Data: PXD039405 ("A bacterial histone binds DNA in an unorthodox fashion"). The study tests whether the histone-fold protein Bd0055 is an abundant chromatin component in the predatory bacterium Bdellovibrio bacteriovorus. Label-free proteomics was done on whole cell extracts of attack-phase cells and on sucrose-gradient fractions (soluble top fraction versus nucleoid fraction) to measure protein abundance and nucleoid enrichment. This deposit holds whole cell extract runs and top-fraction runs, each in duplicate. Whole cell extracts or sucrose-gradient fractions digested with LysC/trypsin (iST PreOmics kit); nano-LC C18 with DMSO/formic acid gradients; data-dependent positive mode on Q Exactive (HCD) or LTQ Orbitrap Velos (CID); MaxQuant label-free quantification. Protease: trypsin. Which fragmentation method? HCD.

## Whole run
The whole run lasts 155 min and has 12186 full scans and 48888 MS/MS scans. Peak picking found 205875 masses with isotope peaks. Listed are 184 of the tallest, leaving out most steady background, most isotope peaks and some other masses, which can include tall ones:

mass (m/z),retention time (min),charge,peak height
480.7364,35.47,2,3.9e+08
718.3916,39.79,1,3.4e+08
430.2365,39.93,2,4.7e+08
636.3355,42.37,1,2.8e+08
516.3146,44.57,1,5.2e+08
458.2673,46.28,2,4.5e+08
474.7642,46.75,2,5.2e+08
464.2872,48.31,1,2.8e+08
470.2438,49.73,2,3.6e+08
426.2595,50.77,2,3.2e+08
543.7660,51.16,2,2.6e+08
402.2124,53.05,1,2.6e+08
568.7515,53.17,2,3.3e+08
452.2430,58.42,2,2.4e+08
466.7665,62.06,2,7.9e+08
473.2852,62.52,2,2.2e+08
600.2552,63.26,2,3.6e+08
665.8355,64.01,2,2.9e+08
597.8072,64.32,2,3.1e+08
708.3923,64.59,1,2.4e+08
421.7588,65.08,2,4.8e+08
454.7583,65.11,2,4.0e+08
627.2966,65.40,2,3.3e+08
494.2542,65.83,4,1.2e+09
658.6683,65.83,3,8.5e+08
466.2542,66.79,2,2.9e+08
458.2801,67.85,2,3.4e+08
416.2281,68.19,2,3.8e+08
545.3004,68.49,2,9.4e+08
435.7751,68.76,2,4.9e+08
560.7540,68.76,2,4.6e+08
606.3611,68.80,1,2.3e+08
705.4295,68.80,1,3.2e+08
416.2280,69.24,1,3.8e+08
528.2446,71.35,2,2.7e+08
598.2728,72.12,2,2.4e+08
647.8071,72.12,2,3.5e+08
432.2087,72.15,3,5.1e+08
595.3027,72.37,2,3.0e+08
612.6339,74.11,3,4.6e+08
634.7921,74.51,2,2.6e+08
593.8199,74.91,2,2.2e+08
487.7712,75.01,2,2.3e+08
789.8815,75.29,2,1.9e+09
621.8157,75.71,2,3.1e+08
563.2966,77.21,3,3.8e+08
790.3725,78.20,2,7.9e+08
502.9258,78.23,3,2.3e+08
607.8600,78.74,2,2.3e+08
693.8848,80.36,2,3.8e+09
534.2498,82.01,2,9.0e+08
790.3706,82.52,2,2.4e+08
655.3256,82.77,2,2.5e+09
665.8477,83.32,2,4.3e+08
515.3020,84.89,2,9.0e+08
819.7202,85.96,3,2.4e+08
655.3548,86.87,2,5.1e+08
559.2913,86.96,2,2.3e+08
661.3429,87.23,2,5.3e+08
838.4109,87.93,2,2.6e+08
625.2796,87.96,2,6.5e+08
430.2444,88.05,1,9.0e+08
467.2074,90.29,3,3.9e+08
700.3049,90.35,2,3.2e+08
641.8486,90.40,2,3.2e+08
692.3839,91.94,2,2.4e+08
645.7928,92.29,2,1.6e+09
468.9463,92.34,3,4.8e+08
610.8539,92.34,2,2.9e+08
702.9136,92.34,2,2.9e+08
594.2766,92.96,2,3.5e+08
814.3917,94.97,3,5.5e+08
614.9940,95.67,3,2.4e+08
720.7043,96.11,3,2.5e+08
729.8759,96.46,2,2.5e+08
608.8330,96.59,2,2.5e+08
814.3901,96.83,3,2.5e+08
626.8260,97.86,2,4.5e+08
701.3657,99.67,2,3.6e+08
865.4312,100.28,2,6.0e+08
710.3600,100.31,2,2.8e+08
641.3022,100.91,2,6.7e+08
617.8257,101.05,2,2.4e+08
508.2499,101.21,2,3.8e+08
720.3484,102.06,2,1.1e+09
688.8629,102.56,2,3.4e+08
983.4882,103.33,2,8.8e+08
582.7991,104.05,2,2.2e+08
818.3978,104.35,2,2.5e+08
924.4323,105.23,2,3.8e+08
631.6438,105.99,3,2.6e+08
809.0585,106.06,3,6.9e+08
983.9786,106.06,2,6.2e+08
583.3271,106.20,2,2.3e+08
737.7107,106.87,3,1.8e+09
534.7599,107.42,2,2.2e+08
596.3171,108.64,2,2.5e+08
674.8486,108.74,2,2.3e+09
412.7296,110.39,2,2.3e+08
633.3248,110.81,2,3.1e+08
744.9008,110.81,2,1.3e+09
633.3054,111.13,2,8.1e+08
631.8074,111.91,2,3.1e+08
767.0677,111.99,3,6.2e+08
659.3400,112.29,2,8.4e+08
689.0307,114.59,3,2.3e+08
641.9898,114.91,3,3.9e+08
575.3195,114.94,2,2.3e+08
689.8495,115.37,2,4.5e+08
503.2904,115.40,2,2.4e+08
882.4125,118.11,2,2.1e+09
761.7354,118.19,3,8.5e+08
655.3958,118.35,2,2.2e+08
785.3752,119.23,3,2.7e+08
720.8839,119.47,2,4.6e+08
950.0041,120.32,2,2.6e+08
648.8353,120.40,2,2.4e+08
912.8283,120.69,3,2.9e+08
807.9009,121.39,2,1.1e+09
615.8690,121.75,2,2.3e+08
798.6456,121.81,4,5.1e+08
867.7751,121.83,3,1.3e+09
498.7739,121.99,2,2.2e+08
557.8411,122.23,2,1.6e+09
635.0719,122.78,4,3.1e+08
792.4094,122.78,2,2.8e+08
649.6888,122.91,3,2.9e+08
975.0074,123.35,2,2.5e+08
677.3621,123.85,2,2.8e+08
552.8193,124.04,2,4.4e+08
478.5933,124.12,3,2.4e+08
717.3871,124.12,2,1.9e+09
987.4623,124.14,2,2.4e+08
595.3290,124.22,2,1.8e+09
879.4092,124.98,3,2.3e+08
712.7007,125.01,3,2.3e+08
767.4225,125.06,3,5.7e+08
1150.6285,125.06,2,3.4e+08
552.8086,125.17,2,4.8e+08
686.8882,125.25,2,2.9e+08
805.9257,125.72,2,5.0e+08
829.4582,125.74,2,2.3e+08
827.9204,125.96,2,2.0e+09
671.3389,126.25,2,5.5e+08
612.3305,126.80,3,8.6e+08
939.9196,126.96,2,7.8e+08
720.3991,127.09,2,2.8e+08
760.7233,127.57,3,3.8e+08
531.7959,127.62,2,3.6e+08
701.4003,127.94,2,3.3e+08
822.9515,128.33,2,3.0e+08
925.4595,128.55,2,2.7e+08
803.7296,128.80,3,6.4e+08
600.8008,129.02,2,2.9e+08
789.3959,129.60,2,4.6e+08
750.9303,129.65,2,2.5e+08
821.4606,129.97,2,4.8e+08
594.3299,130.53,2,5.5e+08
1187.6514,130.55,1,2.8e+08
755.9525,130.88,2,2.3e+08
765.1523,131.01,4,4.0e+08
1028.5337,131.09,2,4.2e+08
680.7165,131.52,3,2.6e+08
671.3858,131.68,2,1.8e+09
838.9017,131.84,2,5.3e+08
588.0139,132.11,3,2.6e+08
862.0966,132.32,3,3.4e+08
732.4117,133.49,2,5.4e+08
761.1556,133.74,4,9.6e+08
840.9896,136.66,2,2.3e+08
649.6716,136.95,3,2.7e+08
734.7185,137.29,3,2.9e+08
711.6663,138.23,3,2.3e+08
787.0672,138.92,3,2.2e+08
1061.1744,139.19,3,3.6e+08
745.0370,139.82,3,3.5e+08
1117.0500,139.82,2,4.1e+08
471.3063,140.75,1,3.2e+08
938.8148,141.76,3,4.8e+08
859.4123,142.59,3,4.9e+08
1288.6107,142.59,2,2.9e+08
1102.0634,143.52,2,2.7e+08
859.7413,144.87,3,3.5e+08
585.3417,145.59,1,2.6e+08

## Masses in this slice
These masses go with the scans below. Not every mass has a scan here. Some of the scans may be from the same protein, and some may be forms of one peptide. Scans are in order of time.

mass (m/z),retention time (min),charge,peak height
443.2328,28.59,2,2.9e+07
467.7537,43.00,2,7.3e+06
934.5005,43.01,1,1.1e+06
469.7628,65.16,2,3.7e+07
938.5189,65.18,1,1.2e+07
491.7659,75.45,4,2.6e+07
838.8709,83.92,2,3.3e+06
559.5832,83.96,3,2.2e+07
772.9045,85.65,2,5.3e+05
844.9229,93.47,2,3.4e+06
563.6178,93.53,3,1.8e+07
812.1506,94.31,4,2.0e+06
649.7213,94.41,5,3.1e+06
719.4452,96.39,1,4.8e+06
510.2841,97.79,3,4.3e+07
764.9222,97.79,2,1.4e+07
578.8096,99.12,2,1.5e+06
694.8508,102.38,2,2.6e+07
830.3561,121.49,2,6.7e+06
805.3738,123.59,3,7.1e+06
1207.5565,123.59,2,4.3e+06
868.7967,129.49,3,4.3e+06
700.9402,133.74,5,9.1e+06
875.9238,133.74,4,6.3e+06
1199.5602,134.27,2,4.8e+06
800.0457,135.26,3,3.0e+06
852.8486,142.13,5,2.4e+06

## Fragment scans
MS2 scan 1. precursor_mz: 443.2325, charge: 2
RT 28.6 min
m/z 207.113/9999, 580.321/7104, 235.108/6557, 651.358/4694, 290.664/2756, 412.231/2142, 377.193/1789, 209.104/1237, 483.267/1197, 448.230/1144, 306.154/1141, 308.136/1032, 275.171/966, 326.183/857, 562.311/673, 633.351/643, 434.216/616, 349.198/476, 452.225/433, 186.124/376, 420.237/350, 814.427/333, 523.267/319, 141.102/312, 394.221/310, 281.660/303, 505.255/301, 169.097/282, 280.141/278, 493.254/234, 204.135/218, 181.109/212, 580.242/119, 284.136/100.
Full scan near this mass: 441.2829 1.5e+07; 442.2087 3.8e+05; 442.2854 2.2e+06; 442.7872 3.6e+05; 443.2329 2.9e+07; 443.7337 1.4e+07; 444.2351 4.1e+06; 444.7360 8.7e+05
Possible peptides:
1. AYAPAHAGK (99%)
Source protein: 2-methylcitrate dehydratase (Bd2500, Q6MKA6)
What each peak is:
- internal AP-28, 141.102
- internal AP, 169.097
- internal AH-28, 181.109
- y_2-18, 186.124
- y_2, 204.135
- a_2, 207.113
- internal AH, 209.104
- b_2, 235.108
- y_3, 275.171
- internal AHA, 280.141
- y_6^2+, 290.664
- b_6^2+, 306.154
- y_7^2+, 326.183
- internal APAH, 377.193
- y_4-18, 394.221
- y_4, 412.231
- internal PAHAG, 434.216
- y_5, 483.267
- y_6, 580.321
- y_7, 651.358
- y_8, 814.427

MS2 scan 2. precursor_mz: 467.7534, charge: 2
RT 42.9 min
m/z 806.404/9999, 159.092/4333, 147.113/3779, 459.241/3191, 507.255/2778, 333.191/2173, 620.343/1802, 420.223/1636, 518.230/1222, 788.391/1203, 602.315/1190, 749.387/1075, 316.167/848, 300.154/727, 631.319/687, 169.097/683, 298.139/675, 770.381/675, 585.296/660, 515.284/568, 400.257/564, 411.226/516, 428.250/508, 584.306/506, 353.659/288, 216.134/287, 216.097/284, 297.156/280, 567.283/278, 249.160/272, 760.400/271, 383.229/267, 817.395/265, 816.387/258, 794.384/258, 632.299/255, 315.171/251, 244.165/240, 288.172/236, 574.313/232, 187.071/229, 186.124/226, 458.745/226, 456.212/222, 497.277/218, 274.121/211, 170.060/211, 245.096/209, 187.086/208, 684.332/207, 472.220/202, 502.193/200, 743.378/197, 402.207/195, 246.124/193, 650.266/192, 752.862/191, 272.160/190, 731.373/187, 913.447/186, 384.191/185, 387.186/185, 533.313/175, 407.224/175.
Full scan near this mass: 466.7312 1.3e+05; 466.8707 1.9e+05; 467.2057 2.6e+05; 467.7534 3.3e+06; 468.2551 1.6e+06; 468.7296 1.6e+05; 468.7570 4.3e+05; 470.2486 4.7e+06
Possible peptides:
1. KGEISSWK (99%)
Source protein: 2-methylcitrate dehydratase (Bd2500, Q6MKA6)
What each peak is:
- y_1, 147.113
- immonium W, 159.092
- b_2-17, 169.097
- b_2, 186.124
- internal GE, 187.071
- internal SW-28, 246.124
- internal SW, 274.121
- b_3-18, 297.156
- b_3-17, 298.139
- internal GEI, 300.154
- y_2-17, 316.167
- y_2, 333.191
- internal GEIS, 387.186
- a_4, 400.257
- b_4-17, 411.226
- y_3, 420.223
- b_4, 428.250
- precursor-18^2+, 458.745
- precursor-17^2+, 459.241
- b_5-18, 497.277
- y_4, 507.255
- b_5, 515.284
- b_6-18, 584.306
- b_6, 602.315
- y_5, 620.343
- y_6-18, 731.373
- y_6, 749.387
- a_7, 760.400
- b_7-18, 770.381
- b_7, 788.391
- y_7, 806.404

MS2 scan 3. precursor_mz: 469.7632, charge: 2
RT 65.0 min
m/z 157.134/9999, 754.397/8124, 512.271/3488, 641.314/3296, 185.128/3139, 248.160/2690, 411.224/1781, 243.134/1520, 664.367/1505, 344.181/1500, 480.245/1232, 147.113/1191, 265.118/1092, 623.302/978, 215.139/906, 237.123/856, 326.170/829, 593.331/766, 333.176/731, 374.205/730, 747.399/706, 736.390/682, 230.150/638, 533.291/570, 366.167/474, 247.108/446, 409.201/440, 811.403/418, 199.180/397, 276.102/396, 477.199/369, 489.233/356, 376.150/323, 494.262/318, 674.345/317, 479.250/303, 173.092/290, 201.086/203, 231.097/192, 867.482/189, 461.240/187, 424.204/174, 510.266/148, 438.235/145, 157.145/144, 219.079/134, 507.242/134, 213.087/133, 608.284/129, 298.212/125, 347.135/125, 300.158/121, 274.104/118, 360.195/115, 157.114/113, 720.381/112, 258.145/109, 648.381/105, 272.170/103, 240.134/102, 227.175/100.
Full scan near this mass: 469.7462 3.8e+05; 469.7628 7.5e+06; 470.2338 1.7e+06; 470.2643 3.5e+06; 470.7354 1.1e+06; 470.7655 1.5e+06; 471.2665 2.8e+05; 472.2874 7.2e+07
Possible peptides:
1. AILETYTK (99%)
Source protein: 2-methylcitrate dehydratase (Bd2500, Q6MKA6)
What each peak is:
- y_1, 147.113
- a_2, 157.134
- b_2, 185.128
- internal IL-28, 199.180
- internal ET-18, 213.087
- internal LE-28, 215.139
- internal IL, 227.175
- y_2-18, 230.150
- internal ET, 231.097
- internal TY-28, 237.123
- internal LE, 243.134
- internal TY-18, 247.108
- y_2, 248.160
- internal TY, 265.118
- b_3, 298.212
- internal LET-18, 326.170
- internal LET, 344.181
- internal TYT, 366.167
- y_3, 411.224
- y_4-18, 494.262
- internal LETY, 507.242
- y_4, 512.271
- y_5-18, 623.302
- y_5, 641.314
- y_6-18, 736.390
- y_6, 754.397
- y_7, 867.482

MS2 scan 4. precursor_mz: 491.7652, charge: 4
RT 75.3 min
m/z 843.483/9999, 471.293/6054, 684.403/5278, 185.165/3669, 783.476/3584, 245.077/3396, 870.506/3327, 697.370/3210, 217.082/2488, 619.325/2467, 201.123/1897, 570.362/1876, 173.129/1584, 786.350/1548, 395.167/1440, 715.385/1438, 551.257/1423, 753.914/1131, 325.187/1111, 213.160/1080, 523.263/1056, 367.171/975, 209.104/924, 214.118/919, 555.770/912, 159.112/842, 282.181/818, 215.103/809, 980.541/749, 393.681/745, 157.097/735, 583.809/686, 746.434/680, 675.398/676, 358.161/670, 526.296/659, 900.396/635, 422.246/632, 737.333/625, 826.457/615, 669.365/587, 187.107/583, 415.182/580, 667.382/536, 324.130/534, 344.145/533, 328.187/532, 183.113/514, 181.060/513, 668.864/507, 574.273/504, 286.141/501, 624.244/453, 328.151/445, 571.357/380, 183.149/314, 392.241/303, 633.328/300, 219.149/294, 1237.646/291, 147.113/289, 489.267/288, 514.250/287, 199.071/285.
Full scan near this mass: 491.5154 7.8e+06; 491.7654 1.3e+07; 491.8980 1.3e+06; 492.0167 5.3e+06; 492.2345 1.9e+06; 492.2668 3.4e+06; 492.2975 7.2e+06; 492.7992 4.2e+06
Possible peptides:
1. IVDELGVADAHPAGARPFK picked at isotope +1 (99%)
Source protein: 2-methylcitrate dehydratase (Bd2500, Q6MKA6)
What each peak is:
- y_1, 147.113
- a_2, 185.165
- b_2, 213.160
- internal VAD, 286.141
- internal DAH, 324.130
- b_3, 328.187
- internal VDE, 344.145
- internal DEL, 358.161
- internal ADAH, 395.167
- internal DELG, 415.182
- y_8^2+, 422.246
- y_10^2+, 526.296
- y_11^2+, 583.809
- y_12^2+, 619.325
- y_13^2+, 668.864
- y_13^2+ iso1, 669.365
- y_6, 675.398
- y_14^2+, 697.370
- y_7, 746.434
- y_15^2+, 753.914
- y_8-17, 826.457
- y_8, 843.483
- y_9, 980.541
- y_12, 1237.646

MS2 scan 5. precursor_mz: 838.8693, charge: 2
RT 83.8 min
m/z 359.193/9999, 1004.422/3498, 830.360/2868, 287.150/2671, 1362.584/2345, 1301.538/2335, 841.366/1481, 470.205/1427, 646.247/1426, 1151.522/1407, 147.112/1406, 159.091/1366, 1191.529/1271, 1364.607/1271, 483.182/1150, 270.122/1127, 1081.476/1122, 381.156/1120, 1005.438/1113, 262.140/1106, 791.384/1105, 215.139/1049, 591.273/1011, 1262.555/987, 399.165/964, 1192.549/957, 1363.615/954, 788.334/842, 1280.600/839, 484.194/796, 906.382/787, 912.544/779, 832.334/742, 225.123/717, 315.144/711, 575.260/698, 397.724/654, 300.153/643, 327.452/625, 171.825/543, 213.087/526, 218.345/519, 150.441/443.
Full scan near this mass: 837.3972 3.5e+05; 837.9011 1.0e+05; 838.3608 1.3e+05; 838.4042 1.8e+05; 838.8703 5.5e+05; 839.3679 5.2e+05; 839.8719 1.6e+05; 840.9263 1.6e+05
Possible peptides:
1. QWTAWYHETDPDK (99%)
Source protein: 2-methylcitrate dehydratase (Bd2500, Q6MKA6)
What each peak is:
- y_1, 147.112
- immonium W, 159.091
- internal DP, 213.087
- y_2, 262.140
- a_2, 287.150
- b_2, 315.144
- y_3, 359.193
- b_3-17, 399.165
- b_4-17, 470.205
- internal HETD, 483.182
- y_5, 575.260
- precursor-17^2+, 830.360
- y_7, 841.366
- y_8, 1004.422
- b_10-17, 1301.538
- y_11, 1362.584

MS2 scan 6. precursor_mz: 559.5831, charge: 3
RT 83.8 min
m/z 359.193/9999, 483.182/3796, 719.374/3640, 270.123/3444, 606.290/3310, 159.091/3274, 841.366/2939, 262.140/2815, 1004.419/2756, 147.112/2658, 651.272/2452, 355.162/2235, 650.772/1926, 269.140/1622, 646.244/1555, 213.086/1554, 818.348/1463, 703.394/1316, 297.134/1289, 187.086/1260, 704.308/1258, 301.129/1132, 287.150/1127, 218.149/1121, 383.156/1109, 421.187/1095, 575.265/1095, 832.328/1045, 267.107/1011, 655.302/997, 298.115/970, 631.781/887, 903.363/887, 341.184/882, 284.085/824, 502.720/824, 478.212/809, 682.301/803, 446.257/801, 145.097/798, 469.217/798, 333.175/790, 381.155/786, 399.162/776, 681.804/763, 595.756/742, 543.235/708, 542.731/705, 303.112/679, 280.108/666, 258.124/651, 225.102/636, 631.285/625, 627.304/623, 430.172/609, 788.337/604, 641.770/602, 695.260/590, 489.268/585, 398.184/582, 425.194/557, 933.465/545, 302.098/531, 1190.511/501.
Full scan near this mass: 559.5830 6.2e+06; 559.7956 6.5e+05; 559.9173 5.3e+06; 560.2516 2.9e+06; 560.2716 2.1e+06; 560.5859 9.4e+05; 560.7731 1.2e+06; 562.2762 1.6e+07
The same neutral mass as scan 5, at another charge and at about the same time. Shared peaks include that scan's y_1, y_2, y_3, y_5, y_7 and y_8.
Possible peptides:
1. QWTAWYHETDPDK (99%)
Source protein: 2-methylcitrate dehydratase (Bd2500, Q6MKA6)
What each peak is:
- y_1, 147.112
- immonium W, 159.091
- internal DP, 213.086
- internal AW, 258.124
- y_2, 262.140
- internal HE, 267.107
- a_2, 287.150
- b_2-18, 297.134
- b_2-17, 298.115
- internal YH, 301.129
- y_3-18, 341.184
- y_3, 359.193
- b_3-18, 398.184
- b_3-17, 399.162
- y_7^2+, 421.187
- internal YHE, 430.172
- b_4-18, 469.217
- b_7-18^2+, 478.212
- internal HETD, 483.182
- y_8^2+, 502.720
- b_8-18^2+, 542.731
- b_8-18^2+ iso1, 543.235
- y_5, 575.265
- y_9^2+, 595.756
- y_10^2+, 631.285
- y_10^2+ iso1, 631.781
- b_10-18^2+, 650.772
- b_10-17^2+, 651.272
- b_5-18, 655.302
- y_11^2+, 681.804
- y_11^2+ iso1, 682.301
- y_6, 704.308
- y_7, 841.366
- y_8, 1004.419
- y_9, 1190.511
Apparently also in the isolation window: EGDVLC[Carbamidomethyl]LDAK, 2+, precursor 560.27. Ions: y_2 218.149, b_3 302.098, y_3 333.175, y_4 446.257, y_5 606.290, y_6 719.374, y_8 933.465

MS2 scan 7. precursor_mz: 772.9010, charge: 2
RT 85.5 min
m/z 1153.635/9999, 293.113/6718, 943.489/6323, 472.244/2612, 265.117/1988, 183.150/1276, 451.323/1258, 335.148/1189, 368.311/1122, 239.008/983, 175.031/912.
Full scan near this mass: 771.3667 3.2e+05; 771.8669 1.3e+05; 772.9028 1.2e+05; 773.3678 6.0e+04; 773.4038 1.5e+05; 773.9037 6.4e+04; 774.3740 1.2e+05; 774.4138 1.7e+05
Possible peptides:
1. YEVPLPEVGEEKR (90%)
Source protein: 2-methylcitrate dehydratase (Bd2500, Q6MKA6)
What each peak is:
- a_2, 265.117
- b_2, 293.113
- y_8^2+, 472.244
- y_8, 943.489
- y_10, 1153.635

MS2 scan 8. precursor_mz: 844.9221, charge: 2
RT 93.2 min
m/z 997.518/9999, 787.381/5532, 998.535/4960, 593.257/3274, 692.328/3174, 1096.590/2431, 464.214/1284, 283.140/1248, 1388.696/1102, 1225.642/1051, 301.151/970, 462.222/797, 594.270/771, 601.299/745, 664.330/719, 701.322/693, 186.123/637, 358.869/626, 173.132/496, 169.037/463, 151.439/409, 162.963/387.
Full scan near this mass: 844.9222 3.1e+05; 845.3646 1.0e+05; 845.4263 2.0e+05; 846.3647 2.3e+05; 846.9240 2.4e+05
Possible peptides:
1. DGKYEVPLPEVGEEK (90%)
Source protein: 2-methylcitrate dehydratase (Bd2500, Q6MKA6)
What each peak is:
- internal GK, 186.123
- b_3-18, 283.140
- b_3, 301.151
- y_4, 462.222
- b_4, 464.214
- b_5, 593.257
- a_6, 664.330
- b_6, 692.328
- y_7, 787.381
- y_9, 997.518
- y_10, 1096.590
- y_11, 1225.642
- y_12, 1388.696

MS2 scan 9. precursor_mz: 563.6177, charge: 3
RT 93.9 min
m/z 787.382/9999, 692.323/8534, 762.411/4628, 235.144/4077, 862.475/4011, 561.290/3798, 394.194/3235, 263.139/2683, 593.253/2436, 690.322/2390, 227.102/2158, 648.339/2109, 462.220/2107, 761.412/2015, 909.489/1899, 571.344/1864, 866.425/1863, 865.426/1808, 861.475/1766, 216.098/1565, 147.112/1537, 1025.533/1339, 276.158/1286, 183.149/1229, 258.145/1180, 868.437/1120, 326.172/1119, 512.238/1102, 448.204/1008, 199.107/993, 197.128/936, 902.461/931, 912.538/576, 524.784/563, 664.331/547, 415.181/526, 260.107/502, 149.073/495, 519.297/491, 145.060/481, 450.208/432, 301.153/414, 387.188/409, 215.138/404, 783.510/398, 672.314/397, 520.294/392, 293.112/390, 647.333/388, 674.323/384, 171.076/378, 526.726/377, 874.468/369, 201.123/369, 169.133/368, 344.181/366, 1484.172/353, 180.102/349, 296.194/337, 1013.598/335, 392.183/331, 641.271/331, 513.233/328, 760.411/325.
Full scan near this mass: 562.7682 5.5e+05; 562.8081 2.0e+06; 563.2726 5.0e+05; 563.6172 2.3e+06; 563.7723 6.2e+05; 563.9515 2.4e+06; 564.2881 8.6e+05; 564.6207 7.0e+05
Same neutral mass as scan 8, at another charge. Shared peaks include scan 8's b_3, b_5, b_6, y_4 and y_7.
Possible peptides:
1. DGKYEVPLPEVGEEK (99%)
Source protein: 2-methylcitrate dehydratase (Bd2500, Q6MKA6)
What each peak is:
- a_2, 145.060
- y_1, 147.112
- internal VP-28, 169.133
- internal VP, 197.128
- internal PE-28, 199.107
- internal PE, 227.102
- y_2-18, 258.145
- y_2, 276.158
- internal YE, 293.112
- b_3, 301.153
- internal EVP, 326.172
- y_3-18, 387.188
- internal YEV, 392.183
- y_7^2+, 394.194
- internal EVGE, 415.181
- y_4, 462.220
- internal PEVGE, 512.238
- y_5, 561.290
- b_5, 593.253
- a_6, 664.331
- y_6-18, 672.314
- b_6-18, 674.323
- y_6, 690.322
- b_6, 692.323
- y_7, 787.382
- a_8, 874.468
- b_8, 902.461

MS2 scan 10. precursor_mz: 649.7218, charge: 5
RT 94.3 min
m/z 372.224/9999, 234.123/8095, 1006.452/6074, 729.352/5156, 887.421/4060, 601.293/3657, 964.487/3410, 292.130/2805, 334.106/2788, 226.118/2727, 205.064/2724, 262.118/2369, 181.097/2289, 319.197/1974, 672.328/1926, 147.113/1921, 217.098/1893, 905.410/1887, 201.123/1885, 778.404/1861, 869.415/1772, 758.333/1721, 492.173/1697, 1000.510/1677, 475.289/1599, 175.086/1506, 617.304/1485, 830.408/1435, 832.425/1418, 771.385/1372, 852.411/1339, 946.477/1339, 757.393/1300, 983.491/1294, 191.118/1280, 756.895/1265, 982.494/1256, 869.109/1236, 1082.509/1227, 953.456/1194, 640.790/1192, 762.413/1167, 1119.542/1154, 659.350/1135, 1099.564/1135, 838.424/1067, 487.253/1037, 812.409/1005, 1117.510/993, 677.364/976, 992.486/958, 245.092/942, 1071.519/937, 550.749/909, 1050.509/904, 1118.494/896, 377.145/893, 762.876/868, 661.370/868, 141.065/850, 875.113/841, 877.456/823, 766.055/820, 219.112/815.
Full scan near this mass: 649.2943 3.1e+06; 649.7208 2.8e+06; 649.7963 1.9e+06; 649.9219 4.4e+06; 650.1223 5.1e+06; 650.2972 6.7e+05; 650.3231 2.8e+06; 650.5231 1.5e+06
Possible peptides:
1. NFDDIQSIVIHTSHHTHYVIGTGANDPQK (99%)
Source protein: 2-methylcitrate dehydratase (Bd2500, Q6MKA6)
What each peak is:
- y_1, 147.113
- internal SI, 201.123
- internal PQ, 226.118
- a_2, 234.123
- b_2-17, 245.092
- b_2, 262.118
- y_3, 372.224
- b_3, 377.145
- y_4, 487.253
- b_4, 492.173
- y_5, 601.293
- y_6, 672.328
- y_7, 729.352
- y_21^3+, 771.385
- y_8, 830.408
- y_9-18, 869.415
- y_9, 887.421
- y_10-18, 982.494
- y_10-17, 983.491
- y_10, 1000.510
- y_19^2+, 1050.509
- y_11, 1099.564

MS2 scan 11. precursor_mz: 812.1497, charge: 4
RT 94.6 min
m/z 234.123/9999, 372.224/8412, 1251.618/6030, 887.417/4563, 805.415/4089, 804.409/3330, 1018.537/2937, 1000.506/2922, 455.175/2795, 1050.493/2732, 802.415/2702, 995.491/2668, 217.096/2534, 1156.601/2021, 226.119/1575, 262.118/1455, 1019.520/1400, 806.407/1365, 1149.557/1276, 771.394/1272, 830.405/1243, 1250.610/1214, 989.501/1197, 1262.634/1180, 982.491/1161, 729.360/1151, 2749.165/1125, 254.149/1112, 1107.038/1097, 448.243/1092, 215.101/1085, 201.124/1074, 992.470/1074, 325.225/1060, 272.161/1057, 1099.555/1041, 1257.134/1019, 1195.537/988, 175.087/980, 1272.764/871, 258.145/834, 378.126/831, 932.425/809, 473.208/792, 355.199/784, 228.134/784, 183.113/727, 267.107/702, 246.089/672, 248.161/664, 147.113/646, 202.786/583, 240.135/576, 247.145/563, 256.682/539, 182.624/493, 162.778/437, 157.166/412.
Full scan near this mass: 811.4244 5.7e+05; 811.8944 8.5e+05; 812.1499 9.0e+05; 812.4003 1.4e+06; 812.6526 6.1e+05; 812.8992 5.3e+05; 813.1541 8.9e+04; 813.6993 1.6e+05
Possible peptides:
1. NFDDIQSIVIHTSHHTHYVIGTGANDPQK picked at isotope +1 (85%)
Source protein: 2-methylcitrate dehydratase (Bd2500, Q6MKA6)
What each peak is:
- y_1, 147.113
- internal SI-18, 183.113
- internal SI, 201.124
- internal PQ, 226.119
- a_2, 234.123
- internal IGT-18, 254.149
- y_2-17, 258.145
- b_2, 262.118
- internal IGT, 272.161
- y_3-17, 355.199
- y_3, 372.224
- y_7, 729.360
- y_21^3+, 771.394
- b_14^2+, 804.409
- y_8, 830.405
- y_9, 887.417
- y_10-18, 982.491
- y_10, 1000.506
- y_19^2+, 1050.493
- y_11, 1099.555
- y_20^2+, 1107.038
- y_21^2+, 1156.601
- y_12, 1262.634

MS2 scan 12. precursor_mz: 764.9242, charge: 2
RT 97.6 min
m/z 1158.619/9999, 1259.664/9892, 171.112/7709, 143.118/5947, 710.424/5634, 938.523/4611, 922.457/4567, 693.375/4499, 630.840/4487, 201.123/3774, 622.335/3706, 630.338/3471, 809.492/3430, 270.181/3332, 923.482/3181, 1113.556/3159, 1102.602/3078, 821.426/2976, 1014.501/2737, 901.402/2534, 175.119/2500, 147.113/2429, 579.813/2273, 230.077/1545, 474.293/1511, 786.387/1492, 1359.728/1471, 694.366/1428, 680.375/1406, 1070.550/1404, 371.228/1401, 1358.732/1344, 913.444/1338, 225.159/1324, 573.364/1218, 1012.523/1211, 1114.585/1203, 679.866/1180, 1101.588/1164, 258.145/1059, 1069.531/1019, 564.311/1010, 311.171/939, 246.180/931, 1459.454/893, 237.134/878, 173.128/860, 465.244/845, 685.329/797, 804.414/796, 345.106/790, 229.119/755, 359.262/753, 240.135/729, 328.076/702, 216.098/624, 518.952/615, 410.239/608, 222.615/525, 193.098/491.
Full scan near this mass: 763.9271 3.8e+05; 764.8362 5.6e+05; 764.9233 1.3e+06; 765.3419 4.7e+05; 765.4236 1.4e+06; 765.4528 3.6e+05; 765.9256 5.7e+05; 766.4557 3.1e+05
Possible peptides:
1. GIVTGYEVHVDLVK (50%)
2. GLVTGYEVHVDLVK (50%)
Source protein: 2-methylcitrate dehydratase (Bd2500, Q6MKA6)
What each peak is for the first candidate:
- a_2, 143.118
- y_1, 147.113
- b_2, 171.112
- internal VT-28, 173.128
- internal VT, 201.123
- internal EV, 229.119
- internal VH, 237.134
- internal VTG-18, 240.135
- y_2, 246.180
- internal VTG, 258.145
- b_3, 270.181
- y_3, 359.262
- b_4, 371.228
- b_5-18, 410.239
- internal EVHV, 465.244
- y_4, 474.293
- y_5, 573.364
- y_10^2+, 579.813
- y_11^2+, 630.338
- y_11^2+ iso1, 630.840
- y_12^2+, 679.866
- y_6, 710.424
- y_7, 809.492
- y_8, 938.523
- y_9, 1101.588
- y_10, 1158.619
- y_11, 1259.664
- y_12, 1358.732
- y_12 iso1, 1359.728

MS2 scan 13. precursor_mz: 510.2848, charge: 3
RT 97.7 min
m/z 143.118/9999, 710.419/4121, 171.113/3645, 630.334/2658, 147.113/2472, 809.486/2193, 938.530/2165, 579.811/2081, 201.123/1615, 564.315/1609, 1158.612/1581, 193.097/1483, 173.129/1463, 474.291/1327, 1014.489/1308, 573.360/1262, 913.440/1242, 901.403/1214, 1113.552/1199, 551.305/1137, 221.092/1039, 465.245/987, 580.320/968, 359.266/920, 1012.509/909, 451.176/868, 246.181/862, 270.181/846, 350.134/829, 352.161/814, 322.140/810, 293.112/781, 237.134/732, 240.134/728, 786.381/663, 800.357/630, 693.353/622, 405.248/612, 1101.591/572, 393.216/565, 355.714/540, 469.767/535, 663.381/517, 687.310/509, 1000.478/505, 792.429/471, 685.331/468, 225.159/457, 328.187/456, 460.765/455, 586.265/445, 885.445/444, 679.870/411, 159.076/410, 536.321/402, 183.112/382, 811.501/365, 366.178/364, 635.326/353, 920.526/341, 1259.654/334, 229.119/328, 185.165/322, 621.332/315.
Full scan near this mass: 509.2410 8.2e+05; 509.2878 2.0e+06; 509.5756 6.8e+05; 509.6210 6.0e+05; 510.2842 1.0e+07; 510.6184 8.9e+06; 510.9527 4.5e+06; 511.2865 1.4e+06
Possible peptides:
1. GIVTGYEVHVDLVK (50%)
2. GLVTGYEVHVDLVK (50%)
Source protein: 2-methylcitrate dehydratase (Bd2500, Q6MKA6)
What each peak is for the first candidate:
- a_2, 143.118
- y_1, 147.113
- internal TG, 159.076
- b_2, 171.113
- internal VT-28, 173.129
- internal VT-18, 183.112
- internal GY-28, 193.097
- internal VT, 201.123
- internal GY, 221.092
- internal EV, 229.119
- internal VH, 237.134
- y_2, 246.181
- b_3, 270.181
- internal YE, 293.112
- internal TGY, 322.140
- internal VDL, 328.187
- internal GYE, 350.134
- internal HVD, 352.161
- y_6^2+, 355.714
- y_3, 359.266
- internal EVH, 366.178
- y_7^2+, 405.248
- y_8-18^2+, 460.765
- internal EVHV, 465.245
- y_8^2+, 469.767
- y_4, 474.291
- y_9^2+, 551.305
- y_5, 573.360
- y_10^2+, 579.811
- y_11-18^2+, 621.332
- y_11^2+, 630.334
- y_12^2+, 679.870
- y_6, 710.419
- y_7, 809.486
- y_8-18, 920.526
- y_8, 938.530
- y_9, 1101.591
- y_10, 1158.612
- y_11, 1259.654

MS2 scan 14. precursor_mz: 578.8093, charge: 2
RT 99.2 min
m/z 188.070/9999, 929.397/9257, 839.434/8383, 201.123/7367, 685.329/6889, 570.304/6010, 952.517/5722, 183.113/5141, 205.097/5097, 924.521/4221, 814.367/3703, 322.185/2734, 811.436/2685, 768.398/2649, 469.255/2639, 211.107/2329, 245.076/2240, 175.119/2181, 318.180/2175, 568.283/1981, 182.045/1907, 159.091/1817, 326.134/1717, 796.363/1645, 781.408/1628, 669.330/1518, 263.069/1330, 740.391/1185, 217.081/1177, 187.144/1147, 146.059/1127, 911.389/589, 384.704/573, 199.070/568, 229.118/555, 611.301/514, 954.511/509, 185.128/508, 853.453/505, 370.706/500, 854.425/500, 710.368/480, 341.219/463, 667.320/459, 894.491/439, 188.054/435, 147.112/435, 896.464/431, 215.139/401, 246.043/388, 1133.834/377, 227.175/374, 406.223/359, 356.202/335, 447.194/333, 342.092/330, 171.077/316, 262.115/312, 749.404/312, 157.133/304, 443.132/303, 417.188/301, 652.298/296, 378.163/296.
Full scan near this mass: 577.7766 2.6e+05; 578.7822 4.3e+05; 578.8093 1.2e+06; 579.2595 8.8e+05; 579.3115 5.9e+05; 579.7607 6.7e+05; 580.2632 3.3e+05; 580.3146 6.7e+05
Possible peptides:
1. AQRPDTVALW (99%)
Source protein: 2-methylcitrate dehydratase (Bd2500, Q6MKA6)
What each peak is:
- immonium W, 159.091
- y_1, 205.097
- y_2, 318.180
- b_3, 356.202
- b_7^2+, 384.704
- b_5, 568.283
- b_6-17, 652.298
- b_6, 669.330
- b_7, 768.398
- a_8, 811.436
- b_8, 839.434
- a_9, 924.521
- b_9, 952.517

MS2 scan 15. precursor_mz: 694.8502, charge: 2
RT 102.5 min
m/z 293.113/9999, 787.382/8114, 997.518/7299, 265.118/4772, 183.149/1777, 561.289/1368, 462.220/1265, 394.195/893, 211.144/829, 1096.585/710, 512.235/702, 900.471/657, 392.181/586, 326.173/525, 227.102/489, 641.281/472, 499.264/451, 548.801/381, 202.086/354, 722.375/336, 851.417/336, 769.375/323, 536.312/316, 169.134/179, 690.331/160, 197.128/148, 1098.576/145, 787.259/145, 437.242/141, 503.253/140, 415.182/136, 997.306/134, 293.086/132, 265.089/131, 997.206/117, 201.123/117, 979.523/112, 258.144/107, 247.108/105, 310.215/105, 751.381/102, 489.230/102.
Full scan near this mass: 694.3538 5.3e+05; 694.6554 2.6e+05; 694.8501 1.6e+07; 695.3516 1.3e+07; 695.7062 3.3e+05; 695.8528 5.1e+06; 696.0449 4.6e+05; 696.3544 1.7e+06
Compared with scan 7, the neutral mass is about 156.10 Da lighter. The peaks in common include scan 7's b_2. Shifted by that mass, divided by the ion's charge: scan 7's y_8 to 787.382 (y_7 here), y_8^2+ to 394.195 (y_7^2+ here), y_10 to 997.518 (y_9 here).
Possible peptides:
1. YEVPLPEVGEEK (99%)
Source protein: 2-methylcitrate dehydratase (Bd2500, Q6MKA6)
What each peak is:
- internal VP-28, 169.134
- internal PL-28, 183.149
- internal VP, 197.128
- internal PL, 211.144
- internal PE, 227.102
- y_2-18, 258.144
- a_2, 265.118
- b_2, 293.113
- internal VPL, 310.215
- internal EVP, 326.173
- b_3, 392.181
- y_7^2+, 394.195
- internal EVGE, 415.182
- internal PLPE, 437.242
- y_4, 462.220
- b_4, 489.230
- y_9^2+, 499.264
- internal PEVGE, 512.235
- y_10^2+, 548.801
- y_5, 561.289
- internal PEVGEE, 641.281
- y_6, 690.331
- y_7-18, 769.375
- y_7, 787.382
- y_8, 900.471
- y_9, 997.518
- y_10, 1096.585

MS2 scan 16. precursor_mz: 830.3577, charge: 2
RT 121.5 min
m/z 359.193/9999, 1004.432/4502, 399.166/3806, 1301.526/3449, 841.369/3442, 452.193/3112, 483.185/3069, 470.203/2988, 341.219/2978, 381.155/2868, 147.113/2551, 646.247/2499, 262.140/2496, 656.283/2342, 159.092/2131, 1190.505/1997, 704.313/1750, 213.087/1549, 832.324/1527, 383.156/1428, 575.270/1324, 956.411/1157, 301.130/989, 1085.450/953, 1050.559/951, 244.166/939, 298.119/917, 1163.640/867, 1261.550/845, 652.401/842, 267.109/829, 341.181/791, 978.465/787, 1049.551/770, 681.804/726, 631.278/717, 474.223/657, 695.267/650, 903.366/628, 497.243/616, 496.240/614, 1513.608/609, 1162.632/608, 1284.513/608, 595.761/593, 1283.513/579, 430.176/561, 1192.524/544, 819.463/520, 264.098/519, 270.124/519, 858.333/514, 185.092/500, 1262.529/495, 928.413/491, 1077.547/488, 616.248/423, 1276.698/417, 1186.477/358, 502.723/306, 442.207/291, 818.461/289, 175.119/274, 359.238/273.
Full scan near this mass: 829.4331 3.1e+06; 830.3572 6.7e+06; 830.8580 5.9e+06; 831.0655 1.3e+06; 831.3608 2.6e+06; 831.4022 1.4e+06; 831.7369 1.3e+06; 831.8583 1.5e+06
Relative to scan 5, this peptide measures about 17.02 Da lighter. The peaks in common include scan 5's y_1, y_2, y_3, y_5, y_7 and y_8. Shifted by that mass: that scan's b_2 to 298.119.
Possible peptides:
1. [Gln->pyro-Glu]-QWTAWYHETDPDK (99%)
Source protein: 2-methylcitrate dehydratase (Bd2500, Q6MKA6)
What each peak is:
- y_1, 147.113
- immonium W, 159.092
- internal DP-28, 185.092
- internal DP, 213.087
- y_2, 262.140
- internal HE, 267.109
- a_2, 270.124
- b_2, 298.119
- internal YH, 301.130
- y_3-18, 341.181
- y_3, 359.193
- b_3-18, 381.155
- b_3, 399.166
- internal YHE, 430.176
- a_4, 442.207
- b_4-18, 452.193
- b_4, 470.203
- y_4, 474.223
- internal HETD, 483.185
- y_8^2+, 502.723
- y_5, 575.270
- y_9^2+, 595.761
- internal WYHE, 616.248
- y_10^2+, 631.278
- b_5, 656.283
- y_11^2+, 681.804
- y_6, 704.313
- y_7, 841.369
- a_7, 928.413
- b_7, 956.411
- y_8, 1004.432
- b_8, 1085.450
- y_9, 1190.505
- y_10, 1261.550
- b_10-18, 1283.513
- b_10-18 iso1, 1284.513
- b_10, 1301.526
- b_12, 1513.608

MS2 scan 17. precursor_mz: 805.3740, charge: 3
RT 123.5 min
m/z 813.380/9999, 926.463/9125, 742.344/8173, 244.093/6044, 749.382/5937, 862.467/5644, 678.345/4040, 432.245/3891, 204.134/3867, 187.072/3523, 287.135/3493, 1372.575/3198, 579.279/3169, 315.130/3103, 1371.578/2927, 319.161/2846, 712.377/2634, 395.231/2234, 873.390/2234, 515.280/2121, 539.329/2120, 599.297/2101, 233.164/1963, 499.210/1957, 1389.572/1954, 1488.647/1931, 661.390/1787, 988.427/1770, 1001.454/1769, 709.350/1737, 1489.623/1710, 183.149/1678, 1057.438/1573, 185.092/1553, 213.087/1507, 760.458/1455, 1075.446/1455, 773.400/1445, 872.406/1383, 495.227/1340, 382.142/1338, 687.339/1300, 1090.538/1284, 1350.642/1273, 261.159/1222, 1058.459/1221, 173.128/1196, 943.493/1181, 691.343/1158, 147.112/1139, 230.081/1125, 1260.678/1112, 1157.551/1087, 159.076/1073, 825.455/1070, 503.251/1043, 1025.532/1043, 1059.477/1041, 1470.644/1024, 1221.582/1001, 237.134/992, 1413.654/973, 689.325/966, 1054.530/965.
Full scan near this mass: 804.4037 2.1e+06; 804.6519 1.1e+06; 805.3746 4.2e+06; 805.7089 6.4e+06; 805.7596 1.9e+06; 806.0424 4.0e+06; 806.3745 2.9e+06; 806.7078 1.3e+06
Possible peptides:
1. GEGAPSPIYEGEDSVIAYM[Oxidation]LDGK (99%)
Source protein: 2-methylcitrate dehydratase (Bd2500, Q6MKA6)
What each peak is:
- y_1, 147.112
- a_2, 159.076
- internal PS, 185.092
- b_2, 187.072
- y_2, 204.134
- b_3, 244.093
- a_4, 287.135
- b_4, 315.130
- y_3, 319.161
- internal AYM[Oxidation], 382.142
- internal PSPI, 395.231
- y_4, 432.245
- internal IAYM[Oxidation], 495.227
- b_6, 499.210
- internal PIYE, 503.251
- y_5-64, 515.280
- y_5, 579.279
- y_6-64, 678.345
- b_8-18, 691.343
- b_8, 709.350
- y_6, 742.344
- y_7-64, 749.382
- y_7, 813.380
- y_8-64, 862.467
- b_9, 872.406
- y_8, 926.463
- b_10, 1001.454
- y_9, 1025.532
- b_14-18, 1371.578
- b_14-18 iso1, 1372.575
- b_14, 1389.572
- y_13, 1413.654
- b_15-18, 1470.644
- b_15, 1488.647

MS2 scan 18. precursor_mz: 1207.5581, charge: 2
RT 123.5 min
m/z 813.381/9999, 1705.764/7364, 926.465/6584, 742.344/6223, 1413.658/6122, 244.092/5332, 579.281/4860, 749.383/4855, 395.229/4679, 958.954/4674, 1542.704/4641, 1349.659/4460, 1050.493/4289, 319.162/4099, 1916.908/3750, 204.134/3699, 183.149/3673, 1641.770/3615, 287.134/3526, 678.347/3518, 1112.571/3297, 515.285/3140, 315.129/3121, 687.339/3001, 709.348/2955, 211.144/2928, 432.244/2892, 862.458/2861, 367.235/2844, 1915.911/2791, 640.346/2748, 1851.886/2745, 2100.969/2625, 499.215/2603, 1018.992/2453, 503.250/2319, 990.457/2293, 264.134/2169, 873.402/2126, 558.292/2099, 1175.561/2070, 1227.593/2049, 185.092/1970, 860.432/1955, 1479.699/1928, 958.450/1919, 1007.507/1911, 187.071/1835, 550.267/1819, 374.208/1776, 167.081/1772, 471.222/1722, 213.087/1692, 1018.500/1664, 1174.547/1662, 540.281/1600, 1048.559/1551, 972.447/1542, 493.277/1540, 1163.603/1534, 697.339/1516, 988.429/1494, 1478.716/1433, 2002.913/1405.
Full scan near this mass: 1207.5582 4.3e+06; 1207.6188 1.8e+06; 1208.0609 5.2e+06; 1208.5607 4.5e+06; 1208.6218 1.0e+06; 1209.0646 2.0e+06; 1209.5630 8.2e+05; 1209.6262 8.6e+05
Same neutral mass as scan 17, at another charge and at about the same time. Recurring here: scan 17's y_2, y_3, y_4, y_5, y_6, y_7, y_8 and y_13.
Possible peptides:
1. GEGAPSPIYEGEDSVIAYM[Oxidation]LDGK (99%)
Source protein: 2-methylcitrate dehydratase (Bd2500, Q6MKA6)
What each peak is:
- internal PS-18, 167.081
- internal PI-28, 183.149
- internal PS, 185.092
- b_2, 187.071
- y_2, 204.134
- internal PI, 211.144
- b_3, 244.092
- a_4, 287.134
- b_4, 315.129
- y_3, 319.162
- internal PIY, 374.208
- internal PSPI, 395.229
- y_4, 432.244
- a_6, 471.222
- b_6, 499.215
- internal PIYE, 503.250
- y_5-64, 515.285
- internal PSPIY, 558.292
- y_5, 579.281
- y_6-64, 678.347
- internal PSPIYE, 687.339
- b_8, 709.348
- y_6, 742.344
- y_7-64, 749.383
- y_7, 813.381
- y_8, 926.465
- y_17^2+, 958.450
- y_19-64^2+, 1018.500
- y_19^2+, 1050.493
- y_10, 1112.571
- precursor-64^2+, 1175.561
- y_11, 1227.593
- y_13-64, 1349.659
- y_13, 1413.658
- y_14, 1542.704
- y_15-64, 1641.770
- y_15, 1705.764
- y_17, 1915.911
- y_17 iso1, 1916.908

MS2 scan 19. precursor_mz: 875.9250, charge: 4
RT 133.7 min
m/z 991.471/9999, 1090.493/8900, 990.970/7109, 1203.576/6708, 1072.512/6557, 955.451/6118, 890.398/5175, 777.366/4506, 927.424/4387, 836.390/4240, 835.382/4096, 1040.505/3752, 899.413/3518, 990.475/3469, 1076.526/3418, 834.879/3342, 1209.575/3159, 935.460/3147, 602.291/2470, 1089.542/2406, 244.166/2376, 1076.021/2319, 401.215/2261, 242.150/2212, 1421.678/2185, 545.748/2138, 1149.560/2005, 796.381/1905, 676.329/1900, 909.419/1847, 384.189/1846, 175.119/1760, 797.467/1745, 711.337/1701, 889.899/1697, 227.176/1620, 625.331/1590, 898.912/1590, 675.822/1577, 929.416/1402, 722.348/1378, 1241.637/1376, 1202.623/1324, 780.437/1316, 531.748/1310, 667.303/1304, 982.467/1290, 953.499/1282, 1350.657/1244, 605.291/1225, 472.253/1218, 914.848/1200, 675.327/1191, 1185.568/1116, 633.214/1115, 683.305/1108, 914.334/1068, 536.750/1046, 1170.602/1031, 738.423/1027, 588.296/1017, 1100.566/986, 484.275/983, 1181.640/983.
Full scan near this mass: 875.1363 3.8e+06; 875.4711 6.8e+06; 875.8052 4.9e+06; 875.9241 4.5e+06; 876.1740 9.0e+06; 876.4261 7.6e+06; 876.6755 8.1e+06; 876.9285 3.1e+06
Possible peptides:
1. ETLDHSIMYIFAVALQDGTWHHVNSYAPER (99%)
Source protein: 2-methylcitrate dehydratase (Bd2500, Q6MKA6)
What each peak is:
- y_1, 175.119
- internal LQ, 242.150
- y_3-17, 384.189
- y_3, 401.215
- y_4, 472.253
- b_9^2+, 545.748
- b_10^2+, 602.291
- y_10^2+, 605.291
- b_11^2+, 675.822
- b_11^2+ iso1, 676.329
- b_6, 683.305
- b_12^2+, 711.337
- y_6, 722.348
- y_13^2+, 777.366
- b_7, 796.381
- y_14^2+, 834.879
- y_14^2+ iso1, 835.382
- y_7, 836.390
- y_15-18^2+, 889.899
- y_15-17^2+, 890.398
- y_15^2+, 898.912
- b_8-18, 909.419
- b_8, 927.424
- y_8, 935.460
- y_16^2+, 955.451
- y_17-17^2+, 982.467
- y_17^2+, 990.970
- y_17^2+ iso1, 991.471
- y_18^2+, 1040.505
- y_9, 1072.512
- y_19^2+, 1076.021
- y_19^2+ iso1, 1076.526
- b_9, 1090.493
- y_20^2+, 1149.560
- b_10-18, 1185.568
- b_10, 1203.576
- y_10, 1209.575
- b_12, 1421.678

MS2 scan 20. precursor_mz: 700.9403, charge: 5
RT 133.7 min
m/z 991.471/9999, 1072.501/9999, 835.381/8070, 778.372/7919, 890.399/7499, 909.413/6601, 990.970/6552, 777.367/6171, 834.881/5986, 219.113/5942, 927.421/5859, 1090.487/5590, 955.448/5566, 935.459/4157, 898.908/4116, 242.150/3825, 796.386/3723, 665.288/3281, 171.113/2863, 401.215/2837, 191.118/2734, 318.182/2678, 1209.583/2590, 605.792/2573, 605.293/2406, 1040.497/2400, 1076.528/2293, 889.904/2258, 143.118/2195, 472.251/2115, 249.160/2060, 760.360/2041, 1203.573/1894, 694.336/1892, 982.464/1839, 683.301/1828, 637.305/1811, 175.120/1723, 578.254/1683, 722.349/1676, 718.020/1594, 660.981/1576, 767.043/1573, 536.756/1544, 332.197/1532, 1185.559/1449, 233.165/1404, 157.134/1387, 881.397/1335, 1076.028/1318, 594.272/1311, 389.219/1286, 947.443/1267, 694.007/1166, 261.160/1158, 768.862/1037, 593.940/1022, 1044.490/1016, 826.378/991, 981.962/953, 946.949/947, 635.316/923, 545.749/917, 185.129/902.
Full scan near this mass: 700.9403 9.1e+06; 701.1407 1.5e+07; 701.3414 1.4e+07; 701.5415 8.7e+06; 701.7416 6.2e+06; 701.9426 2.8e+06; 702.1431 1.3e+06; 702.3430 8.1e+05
Same neutral mass as scan 19, at another charge and at about the same time. The peaks in common include scan 19's y_10^2+, y_13^2+, y_14^2+, y_15^2+, y_16^2+, y_17^2+, y_18^2+ and y_19^2+.
Possible peptides:
1. ETLDHSIMYIFAVALQDGTWHHVNSYAPER (99%)
Source protein: 2-methylcitrate dehydratase (Bd2500, Q6MKA6)
What each peak is:
- internal AV-28, 143.118
- internal AL-28, 157.134
- internal AV, 171.113
- y_1, 175.120
- internal AL, 185.129
- internal FA-28, 191.118
- internal FA, 219.113
- internal IF-28, 233.165
- internal LQ, 242.150
- internal IF, 261.160
- internal FAV, 318.182
- internal IFA, 332.197
- internal FAVA, 389.219
- y_3, 401.215
- y_4, 472.251
- y_9^2+, 536.756
- b_9^2+, 545.749
- b_5-18, 578.254
- y_10^2+, 605.293
- y_10^2+ iso1, 605.792
- y_5, 635.316
- y_16^3+, 637.305
- y_17^3+, 660.981
- b_6-18, 665.288
- b_6, 683.301
- y_18^3+, 694.007
- y_18^3+ iso1, 694.336
- y_6, 722.349
- y_13-17^2+, 768.862
- y_13^2+, 777.367
- b_7-18, 778.372
- b_7, 796.386
- y_14^2+, 834.881
- y_14^2+ iso1, 835.381
- y_15-18^2+, 889.904
- y_15-17^2+, 890.399
- y_15^2+, 898.908
- b_8-18, 909.413
- b_8, 927.421
- y_8, 935.459
- y_16-17^2+, 946.949
- y_16-17^2+ iso1, 947.443
- y_16^2+, 955.448
- y_17-18^2+, 981.962
- y_17-17^2+, 982.464
- y_17^2+, 990.970
- y_17^2+ iso1, 991.471
- y_18^2+, 1040.497
- y_19^2+, 1076.028
- y_19^2+ iso1, 1076.528
- b_9, 1090.487
- b_10-18, 1185.559
- b_10, 1203.573
- y_10, 1209.583

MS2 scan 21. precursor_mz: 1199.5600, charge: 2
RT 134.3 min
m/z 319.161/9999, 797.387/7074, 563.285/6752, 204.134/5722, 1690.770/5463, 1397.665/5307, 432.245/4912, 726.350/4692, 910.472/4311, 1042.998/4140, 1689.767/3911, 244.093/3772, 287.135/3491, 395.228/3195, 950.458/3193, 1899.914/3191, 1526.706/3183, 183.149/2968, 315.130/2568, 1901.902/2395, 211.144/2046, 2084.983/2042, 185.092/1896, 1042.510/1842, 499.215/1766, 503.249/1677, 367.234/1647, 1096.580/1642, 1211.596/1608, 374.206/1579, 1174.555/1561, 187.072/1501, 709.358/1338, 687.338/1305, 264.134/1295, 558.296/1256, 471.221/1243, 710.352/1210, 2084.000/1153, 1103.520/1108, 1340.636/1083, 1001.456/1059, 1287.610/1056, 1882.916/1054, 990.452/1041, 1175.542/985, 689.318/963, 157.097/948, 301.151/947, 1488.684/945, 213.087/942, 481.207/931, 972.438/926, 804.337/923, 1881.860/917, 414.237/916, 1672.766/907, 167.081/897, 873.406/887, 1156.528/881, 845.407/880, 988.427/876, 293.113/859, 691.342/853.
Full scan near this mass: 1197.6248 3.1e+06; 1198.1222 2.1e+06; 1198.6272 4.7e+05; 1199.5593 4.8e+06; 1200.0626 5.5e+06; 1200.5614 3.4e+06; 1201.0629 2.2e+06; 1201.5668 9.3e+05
Compared with scan 17, the neutral mass is about 15.99 Da lighter. Shared peaks include that scan's b_3, b_4, b_6, b_8, b_10, y_2, y_3 and y_4. Moved by the same mass: scan 17's y_5 to 563.285, y_6 to 726.350, y_7 to 797.387, y_8 to 910.472, y_13 to 1397.665.
Possible peptides:
1. GEGAPSPIYEGEDSVIAYMLDGK (99%)
Source protein: 2-methylcitrate dehydratase (Bd2500, Q6MKA6)
What each peak is:
- internal PS-28, 157.097
- internal PS-18, 167.081
- internal PI-28, 183.149
- internal PS, 185.092
- b_2, 187.072
- y_2, 204.134
- internal PI, 211.144
- b_3, 244.093
- a_4, 287.135
- internal YE, 293.113
- y_3-18, 301.151
- b_4, 315.130
- y_3, 319.161
- internal PIY, 374.206
- internal PSPI, 395.228
- y_4-18, 414.237
- y_4, 432.245
- a_6, 471.221
- b_6-18, 481.207
- b_6, 499.215
- internal PIYE, 503.249
- internal PSPIY, 558.296
- y_5, 563.285
- internal PSPIYE, 687.338
- internal PIYEGE, 689.318
- b_8-18, 691.342
- b_8, 709.358
- y_6, 726.350
- y_7, 797.387
- y_8, 910.472
- y_17^2+, 950.458
- b_10, 1001.456
- y_19^2+, 1042.510
- y_10, 1096.580
- y_11, 1211.596
- y_12, 1340.636
- y_13, 1397.665
- y_14, 1526.706
- b_17, 1672.766
- y_15, 1689.767
- y_15 iso1, 1690.770
- y_17, 1899.914
- y_19, 2084.000

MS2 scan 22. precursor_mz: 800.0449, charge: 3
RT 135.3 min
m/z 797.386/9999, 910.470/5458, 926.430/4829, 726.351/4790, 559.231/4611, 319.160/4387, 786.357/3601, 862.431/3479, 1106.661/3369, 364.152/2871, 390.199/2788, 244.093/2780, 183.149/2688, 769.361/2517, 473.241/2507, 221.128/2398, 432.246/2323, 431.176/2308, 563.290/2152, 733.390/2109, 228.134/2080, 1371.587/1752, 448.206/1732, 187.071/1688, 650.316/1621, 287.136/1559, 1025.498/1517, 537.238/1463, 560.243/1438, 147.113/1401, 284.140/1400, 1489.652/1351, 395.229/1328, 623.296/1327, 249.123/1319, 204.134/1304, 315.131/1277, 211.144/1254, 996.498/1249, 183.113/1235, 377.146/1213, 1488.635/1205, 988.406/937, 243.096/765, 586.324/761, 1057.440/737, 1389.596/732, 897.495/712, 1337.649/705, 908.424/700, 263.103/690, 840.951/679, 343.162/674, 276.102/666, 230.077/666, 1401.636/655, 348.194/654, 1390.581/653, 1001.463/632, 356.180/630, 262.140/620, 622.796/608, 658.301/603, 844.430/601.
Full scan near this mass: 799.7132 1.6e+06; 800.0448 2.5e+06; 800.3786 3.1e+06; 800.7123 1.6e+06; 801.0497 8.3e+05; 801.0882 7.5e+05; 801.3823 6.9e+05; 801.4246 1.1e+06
The same neutral mass as scan 21, at another charge. Recurring here: scan 21's b_10, y_2, y_3, y_4, y_5, y_6, y_7 and y_8.
Possible peptides:
1. GEGAPSPIYEGEDSVIAYMLDGK (99%)
Source protein: 2-methylcitrate dehydratase (Bd2500, Q6MKA6)
What each peak is:
- y_1, 147.113
- b_2, 187.071
- y_2, 204.134
- b_3, 244.093
- a_4, 287.136
- b_4, 315.131
- y_3, 319.160
- internal IAY, 348.194
- y_7-18^2+, 390.199
- internal PSPI, 395.229
- internal EDSV, 431.176
- y_4, 432.246
- y_5, 563.290
- y_6, 726.351
- y_7, 797.386
- y_8, 910.470
- b_10, 1001.463
- b_14-18, 1371.587
- b_14, 1389.596
- b_15, 1488.635

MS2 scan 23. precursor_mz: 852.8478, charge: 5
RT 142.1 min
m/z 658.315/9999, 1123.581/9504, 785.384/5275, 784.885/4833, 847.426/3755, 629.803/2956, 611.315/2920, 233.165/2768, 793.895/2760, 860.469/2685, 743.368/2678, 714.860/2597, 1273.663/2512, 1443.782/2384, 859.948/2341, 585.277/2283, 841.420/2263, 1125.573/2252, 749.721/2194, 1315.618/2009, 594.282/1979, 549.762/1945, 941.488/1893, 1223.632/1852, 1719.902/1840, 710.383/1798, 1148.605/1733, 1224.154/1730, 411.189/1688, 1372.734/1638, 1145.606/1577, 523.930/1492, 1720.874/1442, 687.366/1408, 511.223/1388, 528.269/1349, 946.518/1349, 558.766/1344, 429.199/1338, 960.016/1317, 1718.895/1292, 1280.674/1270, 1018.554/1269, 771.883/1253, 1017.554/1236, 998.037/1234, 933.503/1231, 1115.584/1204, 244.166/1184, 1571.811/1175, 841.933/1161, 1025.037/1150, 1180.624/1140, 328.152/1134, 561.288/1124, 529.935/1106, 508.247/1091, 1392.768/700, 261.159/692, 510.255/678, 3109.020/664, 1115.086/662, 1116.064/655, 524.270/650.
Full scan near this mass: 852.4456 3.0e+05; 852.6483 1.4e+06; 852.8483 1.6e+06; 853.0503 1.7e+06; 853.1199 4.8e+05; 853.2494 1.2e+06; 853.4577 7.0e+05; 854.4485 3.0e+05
Possible peptides:
1. DHIAHLC[Carbamidomethyl]PATAAGIGTLLSLPTETVFQAVQQAVHVSFTTR picked at isotope +2 (99%)
Source protein: 2-methylcitrate dehydratase (Bd2500, Q6MKA6)
What each peak is:
- internal PTE, 328.152
- internal PTET, 429.199
- b_9^2+, 508.247
- internal PTETV, 528.269
- b_10-18^2+, 549.762
- b_10^2+, 558.766
- b_11-18^2+, 585.277
- b_11^2+, 594.282
- y_5, 611.315
- b_12^2+, 629.803
- b_13^2+, 658.315
- b_6, 687.366
- y_6, 710.383
- b_14^2+, 714.860
- b_15^2+, 743.368
- b_16-18^2+, 784.885
- b_16-18^2+ iso1, 785.384
- b_16^2+, 793.895
- b_17-18^2+, 841.420
- y_7, 847.426
- y_15^2+, 859.948
- b_19-18^2+, 941.488
- y_8, 946.518
- y_17^2+, 960.016
- b_20-18^2+, 998.037
- y_9, 1017.554
- y_9 iso1, 1018.554
- y_20-17^2+, 1115.086
- y_20-17^2+ iso1, 1115.584
- y_20^2+, 1123.581
- y_10, 1145.606
- y_22^2+, 1223.632
- y_11, 1273.663
- b_13, 1315.618
- y_12, 1372.734
- y_13, 1443.782
- y_14, 1571.811
- y_15, 1718.895
- y_15 iso1, 1719.902

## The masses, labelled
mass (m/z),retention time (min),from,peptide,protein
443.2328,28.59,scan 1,AYAPAHAGK,2-methylcitrate dehydratase (Q6MKA6)
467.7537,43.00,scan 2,KGEISSWK,2-methylcitrate dehydratase (Q6MKA6)
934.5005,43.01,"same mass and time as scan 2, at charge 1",KGEISSWK,2-methylcitrate dehydratase (Q6MKA6)
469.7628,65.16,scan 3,AILETYTK,2-methylcitrate dehydratase (Q6MKA6)
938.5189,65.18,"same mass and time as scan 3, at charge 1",AILETYTK,2-methylcitrate dehydratase (Q6MKA6)
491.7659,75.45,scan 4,IVDELGVADAHPAGARPFK picked at isotope +1,2-methylcitrate dehydratase (Q6MKA6)
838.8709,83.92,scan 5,QWTAWYHETDPDK,2-methylcitrate dehydratase (Q6MKA6)
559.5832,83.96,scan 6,QWTAWYHETDPDK,2-methylcitrate dehydratase (Q6MKA6)
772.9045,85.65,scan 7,YEVPLPEVGEEKR,2-methylcitrate dehydratase (Q6MKA6)
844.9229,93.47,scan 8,DGKYEVPLPEVGEEK,2-methylcitrate dehydratase (Q6MKA6)
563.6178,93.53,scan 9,DGKYEVPLPEVGEEK,2-methylcitrate dehydratase (Q6MKA6)
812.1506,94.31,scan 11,NFDDIQSIVIHTSHHTHYVIGTGANDPQK picked at isotope +1,2-methylcitrate dehydratase (Q6MKA6)
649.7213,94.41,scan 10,NFDDIQSIVIHTSHHTHYVIGTGANDPQK,2-methylcitrate dehydratase (Q6MKA6)
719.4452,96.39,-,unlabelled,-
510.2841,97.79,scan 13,GIVTGYEVHVDLVK (I or L uncertain),2-methylcitrate dehydratase (Q6MKA6)
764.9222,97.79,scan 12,GIVTGYEVHVDLVK (I or L uncertain),2-methylcitrate dehydratase (Q6MKA6)
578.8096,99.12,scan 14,AQRPDTVALW,2-methylcitrate dehydratase (Q6MKA6)
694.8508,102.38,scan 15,YEVPLPEVGEEK,2-methylcitrate dehydratase (Q6MKA6)
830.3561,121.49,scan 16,[Gln->pyro-Glu]-QWTAWYHETDPDK,2-methylcitrate dehydratase (Q6MKA6)
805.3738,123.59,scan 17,GEGAPSPIYEGEDSVIAYM[Oxidation]LDGK,2-methylcitrate dehydratase (Q6MKA6)
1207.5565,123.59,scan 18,GEGAPSPIYEGEDSVIAYM[Oxidation]LDGK,2-methylcitrate dehydratase (Q6MKA6)
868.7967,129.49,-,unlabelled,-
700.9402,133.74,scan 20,ETLDHSIMYIFAVALQDGTWHHVNSYAPER,2-methylcitrate dehydratase (Q6MKA6)
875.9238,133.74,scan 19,ETLDHSIMYIFAVALQDGTWHHVNSYAPER,2-methylcitrate dehydratase (Q6MKA6)
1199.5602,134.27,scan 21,GEGAPSPIYEGEDSVIAYMLDGK,2-methylcitrate dehydratase (Q6MKA6)
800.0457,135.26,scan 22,GEGAPSPIYEGEDSVIAYMLDGK,2-methylcitrate dehydratase (Q6MKA6)
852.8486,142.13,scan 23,DHIAHLC[Carbamidomethyl]PATAAGIGTLLSLPTETVFQAVQQAVHVSFTTR picked at isotope +2,2-methylcitrate dehydratase (Q6MKA6)

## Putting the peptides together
- Scans 1, 2, 3, 4, 5, 6, 7, 8, 9, 10, 11, 12, 13, 14, 15, 16, 17, 18, 19, 20, 21, 22 and 23: 14 peptides of 2-methylcitrate dehydratase (Bd2500, Q6MKA6). These scans cover residues 144-157, 167-206, 210-226, 238-284, 308-336, 344-383, 393-405 and 422-440 of its 502 residues.